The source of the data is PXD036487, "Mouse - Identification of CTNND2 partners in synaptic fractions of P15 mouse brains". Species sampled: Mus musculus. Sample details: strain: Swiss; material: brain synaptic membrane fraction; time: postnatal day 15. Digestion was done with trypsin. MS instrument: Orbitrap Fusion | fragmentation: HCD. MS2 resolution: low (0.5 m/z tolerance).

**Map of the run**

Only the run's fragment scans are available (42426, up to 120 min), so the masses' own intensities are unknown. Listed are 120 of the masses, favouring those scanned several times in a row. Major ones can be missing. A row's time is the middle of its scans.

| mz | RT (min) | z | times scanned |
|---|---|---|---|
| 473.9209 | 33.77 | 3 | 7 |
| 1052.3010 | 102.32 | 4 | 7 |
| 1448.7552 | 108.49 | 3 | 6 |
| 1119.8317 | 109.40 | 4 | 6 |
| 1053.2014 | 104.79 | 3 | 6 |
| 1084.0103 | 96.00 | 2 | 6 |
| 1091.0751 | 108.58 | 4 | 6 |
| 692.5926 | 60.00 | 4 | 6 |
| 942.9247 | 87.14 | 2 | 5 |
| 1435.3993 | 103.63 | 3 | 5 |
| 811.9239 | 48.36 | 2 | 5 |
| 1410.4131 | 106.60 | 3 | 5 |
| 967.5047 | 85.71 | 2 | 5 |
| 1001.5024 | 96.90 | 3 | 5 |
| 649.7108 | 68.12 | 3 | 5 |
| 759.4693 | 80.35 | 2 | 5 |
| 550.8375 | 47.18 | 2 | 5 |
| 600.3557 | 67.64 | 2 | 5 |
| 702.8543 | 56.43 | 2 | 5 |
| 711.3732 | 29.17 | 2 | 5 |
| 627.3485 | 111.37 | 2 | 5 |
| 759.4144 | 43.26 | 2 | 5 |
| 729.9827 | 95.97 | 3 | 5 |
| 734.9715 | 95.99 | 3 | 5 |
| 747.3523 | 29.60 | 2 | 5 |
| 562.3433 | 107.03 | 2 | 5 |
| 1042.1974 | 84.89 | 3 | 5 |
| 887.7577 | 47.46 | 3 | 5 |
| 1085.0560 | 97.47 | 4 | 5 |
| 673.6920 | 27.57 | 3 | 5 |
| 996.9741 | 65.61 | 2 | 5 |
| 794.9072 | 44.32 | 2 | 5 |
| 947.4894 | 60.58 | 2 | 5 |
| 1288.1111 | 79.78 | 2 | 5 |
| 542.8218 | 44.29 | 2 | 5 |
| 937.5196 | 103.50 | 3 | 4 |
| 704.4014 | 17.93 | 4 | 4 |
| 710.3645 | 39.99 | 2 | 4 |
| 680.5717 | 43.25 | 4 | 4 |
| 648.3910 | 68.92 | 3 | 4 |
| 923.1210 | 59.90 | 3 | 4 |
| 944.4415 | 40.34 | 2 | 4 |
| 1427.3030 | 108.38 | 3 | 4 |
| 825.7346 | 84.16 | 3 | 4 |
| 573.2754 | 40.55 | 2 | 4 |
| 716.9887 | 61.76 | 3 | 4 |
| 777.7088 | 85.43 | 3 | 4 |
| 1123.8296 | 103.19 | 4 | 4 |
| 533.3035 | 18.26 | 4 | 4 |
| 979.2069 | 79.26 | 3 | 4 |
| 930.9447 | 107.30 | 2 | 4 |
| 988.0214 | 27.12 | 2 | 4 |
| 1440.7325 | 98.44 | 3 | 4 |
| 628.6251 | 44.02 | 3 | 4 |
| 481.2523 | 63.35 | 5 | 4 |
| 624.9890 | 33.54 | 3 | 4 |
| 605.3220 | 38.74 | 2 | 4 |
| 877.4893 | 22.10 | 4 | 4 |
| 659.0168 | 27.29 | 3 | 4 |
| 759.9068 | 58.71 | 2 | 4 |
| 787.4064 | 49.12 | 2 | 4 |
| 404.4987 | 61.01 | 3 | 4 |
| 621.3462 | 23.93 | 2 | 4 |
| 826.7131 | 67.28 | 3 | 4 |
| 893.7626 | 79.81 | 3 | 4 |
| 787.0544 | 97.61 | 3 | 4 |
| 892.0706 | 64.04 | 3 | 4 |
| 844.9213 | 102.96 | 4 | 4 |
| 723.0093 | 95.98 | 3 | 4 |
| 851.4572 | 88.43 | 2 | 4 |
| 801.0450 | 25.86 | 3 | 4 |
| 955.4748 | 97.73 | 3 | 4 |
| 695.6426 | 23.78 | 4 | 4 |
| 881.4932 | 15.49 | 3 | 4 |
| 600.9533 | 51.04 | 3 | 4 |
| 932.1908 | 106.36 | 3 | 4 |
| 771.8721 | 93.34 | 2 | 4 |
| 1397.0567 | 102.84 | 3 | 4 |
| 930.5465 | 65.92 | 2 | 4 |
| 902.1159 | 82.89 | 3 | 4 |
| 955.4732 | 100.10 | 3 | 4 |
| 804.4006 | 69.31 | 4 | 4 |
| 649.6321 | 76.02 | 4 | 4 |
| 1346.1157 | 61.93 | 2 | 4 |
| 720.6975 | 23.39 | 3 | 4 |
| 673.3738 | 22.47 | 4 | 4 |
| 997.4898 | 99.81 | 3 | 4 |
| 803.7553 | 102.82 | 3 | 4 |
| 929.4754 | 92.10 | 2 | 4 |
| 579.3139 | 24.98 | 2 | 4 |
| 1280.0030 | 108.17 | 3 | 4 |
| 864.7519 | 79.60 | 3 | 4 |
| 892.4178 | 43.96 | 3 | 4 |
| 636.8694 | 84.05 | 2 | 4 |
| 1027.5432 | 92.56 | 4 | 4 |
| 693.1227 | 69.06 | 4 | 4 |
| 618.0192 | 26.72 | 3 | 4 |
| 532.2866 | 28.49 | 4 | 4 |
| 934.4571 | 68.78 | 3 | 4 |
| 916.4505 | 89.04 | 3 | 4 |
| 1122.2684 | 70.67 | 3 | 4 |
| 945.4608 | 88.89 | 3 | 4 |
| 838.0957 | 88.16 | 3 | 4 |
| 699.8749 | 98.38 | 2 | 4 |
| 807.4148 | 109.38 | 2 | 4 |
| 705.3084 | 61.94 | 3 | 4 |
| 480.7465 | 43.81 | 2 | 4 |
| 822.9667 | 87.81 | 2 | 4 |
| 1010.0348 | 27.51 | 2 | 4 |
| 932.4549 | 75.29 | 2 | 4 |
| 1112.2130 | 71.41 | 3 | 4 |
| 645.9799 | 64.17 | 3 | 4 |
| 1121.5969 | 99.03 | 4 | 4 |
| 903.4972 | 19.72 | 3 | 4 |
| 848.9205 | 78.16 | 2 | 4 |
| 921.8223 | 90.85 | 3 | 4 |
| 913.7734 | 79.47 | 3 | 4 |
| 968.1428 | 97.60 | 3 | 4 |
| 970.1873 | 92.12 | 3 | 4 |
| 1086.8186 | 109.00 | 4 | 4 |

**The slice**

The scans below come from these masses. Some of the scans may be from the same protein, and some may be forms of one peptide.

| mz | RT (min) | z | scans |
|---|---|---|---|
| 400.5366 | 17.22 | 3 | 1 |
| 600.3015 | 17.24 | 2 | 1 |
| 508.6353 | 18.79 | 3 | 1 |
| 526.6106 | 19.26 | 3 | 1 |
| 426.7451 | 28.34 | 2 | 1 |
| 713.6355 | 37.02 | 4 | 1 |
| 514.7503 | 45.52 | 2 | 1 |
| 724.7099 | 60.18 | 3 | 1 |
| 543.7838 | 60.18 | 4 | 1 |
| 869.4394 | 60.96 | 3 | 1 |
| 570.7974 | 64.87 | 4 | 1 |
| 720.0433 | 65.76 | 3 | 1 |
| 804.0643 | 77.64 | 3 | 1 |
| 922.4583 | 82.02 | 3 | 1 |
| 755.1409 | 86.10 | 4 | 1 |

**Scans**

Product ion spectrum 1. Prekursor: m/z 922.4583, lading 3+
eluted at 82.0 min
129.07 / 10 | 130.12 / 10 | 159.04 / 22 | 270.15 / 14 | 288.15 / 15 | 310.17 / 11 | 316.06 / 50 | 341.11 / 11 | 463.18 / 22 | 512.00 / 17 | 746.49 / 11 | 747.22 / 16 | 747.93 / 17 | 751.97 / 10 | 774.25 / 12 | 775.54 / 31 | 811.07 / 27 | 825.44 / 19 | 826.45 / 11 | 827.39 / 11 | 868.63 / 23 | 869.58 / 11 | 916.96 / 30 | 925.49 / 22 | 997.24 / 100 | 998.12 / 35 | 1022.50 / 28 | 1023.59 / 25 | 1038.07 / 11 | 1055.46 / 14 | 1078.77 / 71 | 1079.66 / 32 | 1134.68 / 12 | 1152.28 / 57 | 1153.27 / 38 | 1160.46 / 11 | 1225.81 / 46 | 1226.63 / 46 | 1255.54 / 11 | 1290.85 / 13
Hits:
1. WEFFYGSLDAPSSGAKPPEQVLPSR (strong, 90%)
Source protein: PH and SEC7 domain-containing protein 1 (Psd, Q5DTT2)
Assigned peaks: 925.49 (y8) | 1022.50 (y9) | 775.54 (y15^2+) | 811.07 (y16^2+) | 868.63 (y17^2+) | 997.24 (y20^2+) | 1078.77 (y21^2+) | 1152.28 (y22^2+) | 1225.81 (y23^2+) | 316.06 (b2) | 463.18 (b3) | 341.11 (y3-H2O) | 288.15 (a2) | 159.04 (imm. W)

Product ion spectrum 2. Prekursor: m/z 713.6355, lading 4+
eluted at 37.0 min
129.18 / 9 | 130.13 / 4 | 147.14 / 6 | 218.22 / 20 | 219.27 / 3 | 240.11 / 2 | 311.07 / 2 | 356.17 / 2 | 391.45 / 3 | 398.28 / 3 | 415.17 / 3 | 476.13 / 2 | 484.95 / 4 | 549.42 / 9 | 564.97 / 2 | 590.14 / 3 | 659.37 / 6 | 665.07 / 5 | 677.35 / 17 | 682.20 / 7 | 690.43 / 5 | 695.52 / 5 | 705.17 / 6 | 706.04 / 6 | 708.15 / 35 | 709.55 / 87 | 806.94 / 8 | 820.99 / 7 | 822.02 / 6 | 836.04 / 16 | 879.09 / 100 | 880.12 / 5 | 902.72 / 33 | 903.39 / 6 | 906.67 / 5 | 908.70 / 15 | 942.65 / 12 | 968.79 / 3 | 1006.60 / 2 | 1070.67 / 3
Hits:
1. FSRPLLPSAATRLSQEEQVRTHEAK (strong, 90%)
Source protein: PH and SEC7 domain-containing protein 1 (Psd, Q5DTT2)
Assigned peaks: 147.14 (y1) | 218.22 (y2) | 484.95 (y8^2+) | 549.42 (y9^2+) | 906.67 (y15^2+) | 706.04 (b13^2+) | 942.65 (b17^2+) | 1006.60 (b18^2+) | 836.04 (b22^3+) | 879.09 (b23^3+) | 902.72 (b24^3+) | 129.18 (y1-H2O) | 709.55 (precursor-H2O^4+)

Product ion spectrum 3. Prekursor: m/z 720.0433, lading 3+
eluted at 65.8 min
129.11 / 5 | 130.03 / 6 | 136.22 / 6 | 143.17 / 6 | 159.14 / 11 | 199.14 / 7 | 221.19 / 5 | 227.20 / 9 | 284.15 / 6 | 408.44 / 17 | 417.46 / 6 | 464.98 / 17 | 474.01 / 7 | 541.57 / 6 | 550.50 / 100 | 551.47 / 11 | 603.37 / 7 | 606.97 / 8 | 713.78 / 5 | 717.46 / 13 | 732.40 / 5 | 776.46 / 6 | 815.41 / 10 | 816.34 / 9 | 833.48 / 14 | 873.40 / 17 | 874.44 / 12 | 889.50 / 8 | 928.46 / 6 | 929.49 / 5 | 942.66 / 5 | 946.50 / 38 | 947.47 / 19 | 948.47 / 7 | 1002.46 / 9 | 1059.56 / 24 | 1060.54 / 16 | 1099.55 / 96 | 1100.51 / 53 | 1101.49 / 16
Hits:
1. AVGKDNFTLIPEGVNGIEER (very strong, 99%)
Source protein: Dihydropyrimidinase-related protein 1 (Crmp1, P97427) (or a close relative)
Assigned peaks: 603.37 (y5) | 717.46 (y6) | 873.40 (y8) | 1002.46 (y9) | 1099.55 (y10) | 550.50 (y10^2+) | 606.97 (y11^2+) | 713.78 (y13^2+) | 732.40 (b7) | 833.48 (b8) | 417.46 (b8^2+) | 946.50 (b9) | 474.01 (b9^2+) | 1059.56 (b10) | 227.20 (b5-H2O^2+) | 815.41 (b8-H2O) | 143.17 (a2) | 874.44 (y8 iso1) | 947.47 (b9 iso1) | 1060.54 (b10 iso1) | 1100.51 (y10 iso1)

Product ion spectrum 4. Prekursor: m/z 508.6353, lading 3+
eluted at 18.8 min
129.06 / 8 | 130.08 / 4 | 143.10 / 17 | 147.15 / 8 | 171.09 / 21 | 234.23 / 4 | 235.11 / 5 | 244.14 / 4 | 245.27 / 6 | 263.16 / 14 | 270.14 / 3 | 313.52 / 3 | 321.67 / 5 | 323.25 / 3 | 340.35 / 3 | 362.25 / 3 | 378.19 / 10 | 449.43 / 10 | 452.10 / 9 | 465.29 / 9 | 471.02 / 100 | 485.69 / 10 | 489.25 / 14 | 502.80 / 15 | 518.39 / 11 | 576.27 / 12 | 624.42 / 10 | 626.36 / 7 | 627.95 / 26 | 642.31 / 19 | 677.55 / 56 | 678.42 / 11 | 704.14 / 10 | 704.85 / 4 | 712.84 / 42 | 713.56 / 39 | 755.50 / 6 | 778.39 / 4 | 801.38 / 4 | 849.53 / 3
Hits:
1. VAVVRTPPKSPSASK (very strong, 99%)
Source protein: Microtubule-associated protein tau (Mapt, P10637)
Assigned peaks: 147.15 (y1) | 234.23 (y2) | 489.25 (y5) | 245.27 (y5^2+) | 576.27 (y6) | 801.38 (y8) | 627.95 (y12^2+) | 677.55 (y13^2+) | 452.10 (y13^3+) | 712.84 (y14^2+) | 171.09 (b2) | 270.14 (b3) | 263.16 (b5^2+) | 626.36 (b6) | 362.25 (b7^2+) | 518.39 (b10^2+) | 378.19 (b11^3+) | 129.06 (y1-H2O) | 704.14 (y14-H2O^2+) | 143.10 (a2) | 502.80 (precursor-H2O^3+)

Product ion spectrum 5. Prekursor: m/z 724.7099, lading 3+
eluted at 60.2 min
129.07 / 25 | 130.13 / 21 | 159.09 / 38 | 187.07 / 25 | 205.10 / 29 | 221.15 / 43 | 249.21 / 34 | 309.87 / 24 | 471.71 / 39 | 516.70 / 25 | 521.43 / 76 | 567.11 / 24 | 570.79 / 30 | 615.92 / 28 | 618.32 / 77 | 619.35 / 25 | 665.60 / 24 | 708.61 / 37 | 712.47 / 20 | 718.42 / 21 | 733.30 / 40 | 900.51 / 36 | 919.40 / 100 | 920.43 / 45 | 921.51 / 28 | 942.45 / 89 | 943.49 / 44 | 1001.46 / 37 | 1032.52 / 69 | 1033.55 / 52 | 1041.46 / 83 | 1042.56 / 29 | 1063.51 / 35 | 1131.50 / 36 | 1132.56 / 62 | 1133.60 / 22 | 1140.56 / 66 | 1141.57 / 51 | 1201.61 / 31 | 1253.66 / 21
Hits:
1. GRIAVGSDADVVIWDPDKMK (strong, 90%)
Source protein: Dihydropyrimidinase-related protein 1 (Crmp1, P97427)
Assigned peaks: 618.32 (y5) | 309.87 (y5^2+) | 733.30 (y6) | 919.40 (y7) | 1032.52 (y8) | 516.70 (y8^2+) | 1131.50 (y9) | 615.92 (y10^2+) | 708.61 (y12^2+) | 249.21 (b5^2+) | 942.45 (b10) | 471.71 (b10^2+) | 1041.46 (b11) | 521.43 (b11^2+) | 1140.56 (b12) | 570.79 (b12^2+) | 1253.66 (b13) | 129.07 (y1-H2O) | 159.09 (imm. W) | 619.35 (y5 iso1) | 920.43 (y7 iso1) | 943.49 (b10 iso1) | 1033.55 (y8 iso1) | 1042.56 (b11 iso1) | 1141.57 (b12 iso1)

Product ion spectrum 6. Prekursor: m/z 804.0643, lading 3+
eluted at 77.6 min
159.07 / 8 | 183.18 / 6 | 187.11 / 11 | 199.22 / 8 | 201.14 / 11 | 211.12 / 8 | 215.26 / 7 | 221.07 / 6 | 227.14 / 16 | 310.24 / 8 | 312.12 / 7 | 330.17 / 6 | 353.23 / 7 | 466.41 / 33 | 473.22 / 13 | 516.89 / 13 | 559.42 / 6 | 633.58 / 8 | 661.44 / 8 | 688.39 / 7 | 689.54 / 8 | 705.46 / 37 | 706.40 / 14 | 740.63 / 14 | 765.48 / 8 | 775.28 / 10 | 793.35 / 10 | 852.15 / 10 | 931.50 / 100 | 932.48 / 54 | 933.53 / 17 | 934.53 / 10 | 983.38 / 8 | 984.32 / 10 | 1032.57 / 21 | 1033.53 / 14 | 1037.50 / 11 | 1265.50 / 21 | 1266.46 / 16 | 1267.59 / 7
Hits:
1. VSGGSGSSSSPFLDLTPEPGAAVYK (strong, 90%)
Source protein: PH and SEC7 domain-containing protein 1 (Psd, Q5DTT2)
Assigned peaks: 310.24 (y2) | 705.46 (y7) | 353.23 (y7^2+) | 931.50 (y9) | 466.41 (y9^2+) | 1032.57 (y10) | 516.89 (y10^2+) | 983.38 (y19^2+) | 187.11 (b2) | 793.35 (b10) | 1037.50 (b12) | 1265.50 (b14) | 633.58 (b14^2+) | 740.63 (b16^2+) | 227.14 (b3-NH3) | 775.28 (b10-H2O) | 159.07 (a2) | 932.48 (y9 iso1) | 1033.53 (y10 iso1) | 1266.46 (b14 iso1)

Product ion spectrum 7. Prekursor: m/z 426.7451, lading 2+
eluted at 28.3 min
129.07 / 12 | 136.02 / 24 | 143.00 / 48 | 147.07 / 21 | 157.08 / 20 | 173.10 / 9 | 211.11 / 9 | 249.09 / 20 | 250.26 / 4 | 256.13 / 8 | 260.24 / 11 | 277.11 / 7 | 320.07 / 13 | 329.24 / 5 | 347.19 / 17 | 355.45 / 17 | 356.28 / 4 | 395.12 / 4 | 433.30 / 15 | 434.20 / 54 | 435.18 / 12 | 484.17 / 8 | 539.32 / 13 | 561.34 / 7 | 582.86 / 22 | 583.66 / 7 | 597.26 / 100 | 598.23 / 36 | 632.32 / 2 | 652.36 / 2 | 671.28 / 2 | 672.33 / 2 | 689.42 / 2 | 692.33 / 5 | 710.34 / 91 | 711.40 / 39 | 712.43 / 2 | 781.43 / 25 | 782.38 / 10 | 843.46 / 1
Hits:
1. AALYSSIK (very strong, 99%)
Source protein: a variant or close relative of PH and SEC7 domain-containing protein 1 (Psd, Q5DTT2)
Assigned peaks: 147.07 (y1) | 260.24 (y2) | 347.19 (y3) | 434.20 (y4) | 597.26 (y5) | 710.34 (y6) | 781.43 (y7) | 143.00 (b2) | 256.13 (b3) | 129.07 (y1-H2O) | 329.24 (y3-H2O) | 692.33 (y6-H2O) | 136.02 (imm. Y) | 435.18 (y4 iso1) | 598.23 (y5 iso1) | 711.40 (y6 iso1) | 782.38 (y7 iso1)

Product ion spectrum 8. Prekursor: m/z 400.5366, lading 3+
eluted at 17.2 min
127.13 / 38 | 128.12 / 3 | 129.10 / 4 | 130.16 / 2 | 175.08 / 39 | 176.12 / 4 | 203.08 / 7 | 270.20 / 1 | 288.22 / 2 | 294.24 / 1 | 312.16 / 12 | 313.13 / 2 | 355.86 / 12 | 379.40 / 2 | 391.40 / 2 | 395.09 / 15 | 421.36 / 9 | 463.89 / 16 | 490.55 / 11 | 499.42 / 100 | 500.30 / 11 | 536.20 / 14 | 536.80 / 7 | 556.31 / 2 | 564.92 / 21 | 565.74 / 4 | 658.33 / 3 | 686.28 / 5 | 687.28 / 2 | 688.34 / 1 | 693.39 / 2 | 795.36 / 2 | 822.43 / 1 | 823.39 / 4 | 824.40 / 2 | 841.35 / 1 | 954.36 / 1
Hits:
1. AMASELREHR (very strong, 99%)
Source protein: PH and SEC7 domain-containing protein 1 (Psd, Q5DTT2)
Assigned peaks: 175.08 (y1) | 312.16 (y2) | 355.86 (y5^2+) | 463.89 (y7^2+) | 499.42 (y8^2+) | 564.92 (y9^2+) | 203.08 (b2)

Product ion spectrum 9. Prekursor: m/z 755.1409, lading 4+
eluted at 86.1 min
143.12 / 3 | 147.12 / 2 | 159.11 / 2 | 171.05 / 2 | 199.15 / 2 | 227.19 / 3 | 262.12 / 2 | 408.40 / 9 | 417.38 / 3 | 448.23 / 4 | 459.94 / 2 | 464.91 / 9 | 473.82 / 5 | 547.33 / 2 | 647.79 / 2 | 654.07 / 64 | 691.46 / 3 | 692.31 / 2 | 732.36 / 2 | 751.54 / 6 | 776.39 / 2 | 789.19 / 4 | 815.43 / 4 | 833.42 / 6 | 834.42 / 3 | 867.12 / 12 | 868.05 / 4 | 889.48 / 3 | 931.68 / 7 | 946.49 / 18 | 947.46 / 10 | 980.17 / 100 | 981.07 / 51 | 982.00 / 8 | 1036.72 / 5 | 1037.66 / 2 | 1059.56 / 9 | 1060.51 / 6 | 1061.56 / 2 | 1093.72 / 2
Against scan 3, the neutral mass is about 859.43 Da heavier. The peaks in common include scan 3's b7, b8, b8^2+, b9, b9^2+ and b10. Moved by the same mass, divided by the ion's charge: scan 3's y10^2+ to 980.17 (y17^2+ here), y11^2+ to 1036.72 (y18^2+ here).
Hits:
1. AVGKDNFTLIPEGVNGIEERMTVVWDK (strong, 90%)
Source protein: Dihydropyrimidinase-related protein 1 (Crmp1, P97427)
Assigned peaks: 147.12 (y1) | 262.12 (y2) | 448.23 (y3) | 547.33 (y4) | 789.19 (y13^2+) | 867.12 (y15^2+) | 931.68 (y16^2+) | 980.17 (y17^2+) | 654.07 (y17^3+) | 1036.72 (y18^2+) | 691.46 (y18^3+) | 171.05 (b2) | 732.36 (b7) | 833.42 (b8) | 417.38 (b8^2+) | 946.49 (b9) | 473.82 (b9^2+) | 1059.56 (b10) | 815.43 (b8-H2O) | 408.40 (b8-H2O^2+) | 464.91 (b9-H2O^2+) | 143.12 (a2) | 159.11 (imm. W) | 834.42 (b8 iso1) | 947.46 (b9 iso1) | 1060.51 (b10 iso1)

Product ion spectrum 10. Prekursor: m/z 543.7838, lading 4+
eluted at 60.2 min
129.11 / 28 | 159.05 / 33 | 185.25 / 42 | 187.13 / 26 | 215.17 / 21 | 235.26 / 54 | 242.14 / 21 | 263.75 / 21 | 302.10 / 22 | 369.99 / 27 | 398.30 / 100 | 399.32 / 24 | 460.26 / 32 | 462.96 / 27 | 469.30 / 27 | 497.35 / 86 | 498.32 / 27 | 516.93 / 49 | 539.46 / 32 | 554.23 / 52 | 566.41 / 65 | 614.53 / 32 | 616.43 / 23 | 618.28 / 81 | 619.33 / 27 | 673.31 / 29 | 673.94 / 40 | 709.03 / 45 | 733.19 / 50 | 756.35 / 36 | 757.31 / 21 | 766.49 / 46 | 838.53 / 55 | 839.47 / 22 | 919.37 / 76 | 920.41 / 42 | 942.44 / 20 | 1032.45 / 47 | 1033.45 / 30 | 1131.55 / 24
Same neutral mass as scan 5, in a different charge state and at about the same time. Recurring here: that scan's b10, y5, y6, y7, y8, y8^2+, y9 and y12^2+.
Hits:
1. GRIAVGSDADVVIWDPDKMK (very strong, 99%)
Source protein: Dihydropyrimidinase-related protein 1 (Crmp1, P97427)
Assigned peaks: 618.28 (y5) | 733.19 (y6) | 919.37 (y7) | 460.26 (y7^2+) | 1032.45 (y8) | 516.93 (y8^2+) | 1131.55 (y9) | 566.41 (y9^2+) | 673.31 (y11^2+) | 709.03 (y12^2+) | 766.49 (y13^2+) | 838.53 (y15^2+) | 398.30 (b4) | 497.35 (b5) | 554.23 (b6) | 756.35 (b8) | 942.44 (b10) | 129.11 (y1-H2O) | 462.96 (b10-H2O^2+) | 469.30 (a5) | 539.46 (precursor-H2O^4+) | 159.05 (imm. W) | 399.32 (b4 iso1) | 498.32 (b5 iso1) | 619.33 (y5 iso1) | 757.31 (b8 iso1) | 920.41 (y7 iso1) | 1033.45 (y8 iso1)

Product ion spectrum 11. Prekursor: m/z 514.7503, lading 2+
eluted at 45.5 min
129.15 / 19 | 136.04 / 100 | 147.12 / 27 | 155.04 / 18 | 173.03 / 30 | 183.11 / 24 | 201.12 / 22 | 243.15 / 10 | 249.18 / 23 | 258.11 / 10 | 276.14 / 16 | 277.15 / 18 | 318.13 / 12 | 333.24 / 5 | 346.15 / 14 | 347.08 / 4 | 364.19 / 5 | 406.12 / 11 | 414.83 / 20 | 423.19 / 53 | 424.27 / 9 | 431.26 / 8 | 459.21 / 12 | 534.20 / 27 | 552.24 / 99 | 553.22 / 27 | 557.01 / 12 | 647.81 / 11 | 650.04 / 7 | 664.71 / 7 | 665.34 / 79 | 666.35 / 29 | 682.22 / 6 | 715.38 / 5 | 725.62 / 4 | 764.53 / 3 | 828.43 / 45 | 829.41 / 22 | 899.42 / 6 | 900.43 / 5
Hits:
1. EAYLEFEK (very strong, 99%)
Source protein: PH and SEC7 domain-containing protein 1 (Psd, Q5DTT2)
Assigned peaks: 147.12 (y1) | 276.14 (y2) | 423.19 (y3) | 552.24 (y4) | 665.34 (y5) | 333.24 (y5^2+) | 828.43 (y6) | 414.83 (y6^2+) | 899.42 (y7) | 201.12 (b2) | 364.19 (b3) | 129.15 (y1-H2O) | 258.11 (y2-H2O) | 534.20 (y4-H2O) | 183.11 (b2-H2O) | 346.15 (b3-H2O) | 459.21 (b4-H2O) | 173.03 (a2) | 136.04 (imm. Y) | 424.27 (y3 iso1) | 553.22 (y4 iso1) | 666.35 (y5 iso1) | 829.41 (y6 iso1)

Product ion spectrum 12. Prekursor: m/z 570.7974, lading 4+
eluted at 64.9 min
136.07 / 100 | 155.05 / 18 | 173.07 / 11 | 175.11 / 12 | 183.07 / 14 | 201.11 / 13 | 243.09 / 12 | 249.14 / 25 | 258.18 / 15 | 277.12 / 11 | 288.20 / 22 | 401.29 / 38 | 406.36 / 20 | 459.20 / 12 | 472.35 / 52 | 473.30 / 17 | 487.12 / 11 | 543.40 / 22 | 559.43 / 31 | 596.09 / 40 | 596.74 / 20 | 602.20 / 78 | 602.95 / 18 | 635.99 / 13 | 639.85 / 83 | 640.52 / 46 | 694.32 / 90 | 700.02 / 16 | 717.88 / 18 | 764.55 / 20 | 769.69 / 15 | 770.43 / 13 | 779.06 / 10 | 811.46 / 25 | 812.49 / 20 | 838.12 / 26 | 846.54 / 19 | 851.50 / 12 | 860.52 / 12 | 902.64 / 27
Hits:
1. EAYLEFEKSRYGTYAALLR (very strong, 99%)
Source protein: PH and SEC7 domain-containing protein 1 (Psd, Q5DTT2)
Assigned peaks: 175.11 (y1) | 288.20 (y2) | 401.29 (y3) | 472.35 (y4) | 543.40 (y5) | 635.99 (y11^2+) | 764.55 (y13^2+) | 838.12 (y14^2+) | 559.43 (y14^3+) | 902.64 (y15^2+) | 602.20 (y15^3+) | 639.85 (y16^3+) | 694.32 (y17^3+) | 717.88 (y18^3+) | 201.11 (b2) | 846.54 (y8-H2O) | 183.07 (b2-H2O) | 459.20 (b4-H2O) | 779.06 (b13-H2O^2+) | 860.52 (b14-H2O^2+) | 173.07 (a2) | 700.02 (y12^2+ or b11-H2O^2+) | 136.07 (imm. Y) | 473.30 (y4 iso1)

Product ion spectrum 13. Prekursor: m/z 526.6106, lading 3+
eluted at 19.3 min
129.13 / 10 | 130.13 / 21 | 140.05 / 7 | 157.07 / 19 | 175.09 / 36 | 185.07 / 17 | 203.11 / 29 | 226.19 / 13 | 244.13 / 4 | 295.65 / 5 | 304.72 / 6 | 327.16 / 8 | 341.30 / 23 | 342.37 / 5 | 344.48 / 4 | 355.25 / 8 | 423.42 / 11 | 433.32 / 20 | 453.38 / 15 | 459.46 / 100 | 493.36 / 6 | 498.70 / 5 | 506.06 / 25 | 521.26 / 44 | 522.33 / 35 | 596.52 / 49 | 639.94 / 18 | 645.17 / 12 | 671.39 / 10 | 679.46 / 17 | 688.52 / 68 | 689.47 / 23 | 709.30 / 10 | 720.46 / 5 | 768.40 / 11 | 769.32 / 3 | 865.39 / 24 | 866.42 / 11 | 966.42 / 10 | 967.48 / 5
Hits:
1. TTPSPKTPPGSGEPPK (very strong, 99%)
Source protein: Microtubule-associated protein tau (Mapt, P10637)
Assigned peaks: 244.13 (y2) | 341.30 (y3) | 671.39 (y7) | 768.40 (y8) | 865.39 (y9) | 433.32 (y9^2+) | 966.42 (y10) | 596.52 (y12^2+) | 639.94 (y13^2+) | 688.52 (y14^2+) | 459.46 (y14^3+) | 203.11 (b2) | 129.13 (y1-H2O) | 130.13 (y1-NH3) | 226.19 (y2-H2O) | 679.46 (y14-H2O^2+) | 185.07 (b2-H2O) | 175.09 (a2) | 453.38 (y4-NH3 or y14-H2O^3+) | 769.32 (y8 iso1) | 866.42 (y9 iso1) | 967.48 (y10 iso1)

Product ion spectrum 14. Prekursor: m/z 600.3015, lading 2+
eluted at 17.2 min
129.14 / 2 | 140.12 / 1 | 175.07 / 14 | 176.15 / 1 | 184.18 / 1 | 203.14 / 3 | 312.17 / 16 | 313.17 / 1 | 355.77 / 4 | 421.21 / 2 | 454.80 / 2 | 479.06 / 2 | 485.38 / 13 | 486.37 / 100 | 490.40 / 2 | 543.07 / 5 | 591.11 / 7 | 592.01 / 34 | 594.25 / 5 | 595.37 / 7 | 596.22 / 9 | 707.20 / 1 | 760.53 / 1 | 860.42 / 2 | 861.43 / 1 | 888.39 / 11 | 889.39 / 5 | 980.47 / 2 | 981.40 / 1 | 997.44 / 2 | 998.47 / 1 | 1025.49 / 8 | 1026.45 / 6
Same neutral mass as scan 8, at another charge and at about the same time. The peaks in common include that scan's b2, y2 and y5^2+.
Hits:
1. AMASELREHR (strong, 90%)
Source protein: PH and SEC7 domain-containing protein 1 (Psd, Q5DTT2)
Assigned peaks: 312.17 (y2) | 355.77 (y5^2+) | 203.14 (b2) | 888.39 (b8) | 1025.49 (b9) | 860.42 (a8) | 175.07 (y1 or a2) | 889.39 (b8 iso1) | 1026.45 (b9 iso1)

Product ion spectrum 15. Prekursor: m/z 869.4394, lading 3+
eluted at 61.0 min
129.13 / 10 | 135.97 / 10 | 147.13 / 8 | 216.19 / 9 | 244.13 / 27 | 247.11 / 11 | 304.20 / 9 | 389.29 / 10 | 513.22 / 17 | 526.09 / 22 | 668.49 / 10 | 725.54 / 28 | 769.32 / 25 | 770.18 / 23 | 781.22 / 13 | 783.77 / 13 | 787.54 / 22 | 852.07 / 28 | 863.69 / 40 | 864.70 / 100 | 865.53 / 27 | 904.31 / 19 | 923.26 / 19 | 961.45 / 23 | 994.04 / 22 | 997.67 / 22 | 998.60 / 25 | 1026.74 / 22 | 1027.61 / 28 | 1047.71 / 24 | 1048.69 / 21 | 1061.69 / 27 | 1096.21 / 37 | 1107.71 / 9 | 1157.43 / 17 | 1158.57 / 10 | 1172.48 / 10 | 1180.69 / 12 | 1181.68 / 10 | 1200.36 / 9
Hits:
1. VFGLHSVSRGMYDGPVYEVPATPK (strong, 90%)
Source protein: Dihydropyrimidinase-related protein 1 (Crmp1, P97427)
Assigned peaks: 147.13 (y1) | 244.13 (y2) | 513.22 (y5) | 904.31 (y8) | 1157.43 (y11) | 783.77 (y14^2+) | 1026.74 (y19^2+) | 1180.69 (y22^2+) | 787.54 (y22^3+) | 247.11 (b2) | 304.20 (b3) | 725.54 (b13^2+) | 852.07 (b16^2+) | 1047.71 (b19^2+) | 1096.21 (b20^2+) | 863.69 (precursor-H2O^3+) | 135.97 (imm. Y) | 1158.57 (y11 iso1)

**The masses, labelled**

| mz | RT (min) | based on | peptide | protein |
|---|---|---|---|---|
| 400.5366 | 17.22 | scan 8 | AMASELREHR | Psd |
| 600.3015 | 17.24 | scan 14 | AMASELREHR | Psd |
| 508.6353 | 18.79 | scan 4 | VAVVRTPPKSPSASK | Mapt |
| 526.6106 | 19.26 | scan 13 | TTPSPKTPPGSGEPPK | Mapt |
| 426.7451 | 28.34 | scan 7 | AALYSSIK | a variant or close relative of Psd |
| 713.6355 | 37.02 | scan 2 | FSRPLLPSAATRLSQEEQVRTHEAK | Psd |
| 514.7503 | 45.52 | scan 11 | EAYLEFEK | Psd |
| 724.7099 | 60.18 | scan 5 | GRIAVGSDADVVIWDPDKMK | Crmp1 |
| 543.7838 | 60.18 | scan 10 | GRIAVGSDADVVIWDPDKMK | Crmp1 |
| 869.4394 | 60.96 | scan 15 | VFGLHSVSRGMYDGPVYEVPATPK | Crmp1 |
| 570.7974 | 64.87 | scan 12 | EAYLEFEKSRYGTYAALLR | Psd |
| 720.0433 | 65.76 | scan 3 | AVGKDNFTLIPEGVNGIEER | Crmp1 (or a close relative) |
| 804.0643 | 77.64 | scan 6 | VSGGSGSSSSPFLDLTPEPGAAVYK | Psd |
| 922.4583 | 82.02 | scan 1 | WEFFYGSLDAPSSGAKPPEQVLPSR | Psd |
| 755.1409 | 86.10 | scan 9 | AVGKDNFTLIPEGVNGIEERMTVVWDK | Crmp1 |

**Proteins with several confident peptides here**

- Scans 1, 2, 6, 7, 8, 11, 12 and 14: 7 peptides of PH and SEC7 domain-containing protein 1 (Psd, Q5DTT2) or of its close relatives.
- Scans 3, 5, 9, 10 and 15: 4 peptides of Dihydropyrimidinase-related protein 1 (Crmp1, P97427). These scans cover residues 342-368, 399-418 and 488-511 of its 572 residues. 1 of the peptides could also come from a close relative.
- Scans 4 and 13: 2 peptides of Microtubule-associated protein tau (Mapt, P10637). These scans cover residues 467-482 and 518-532 of its 733 residues.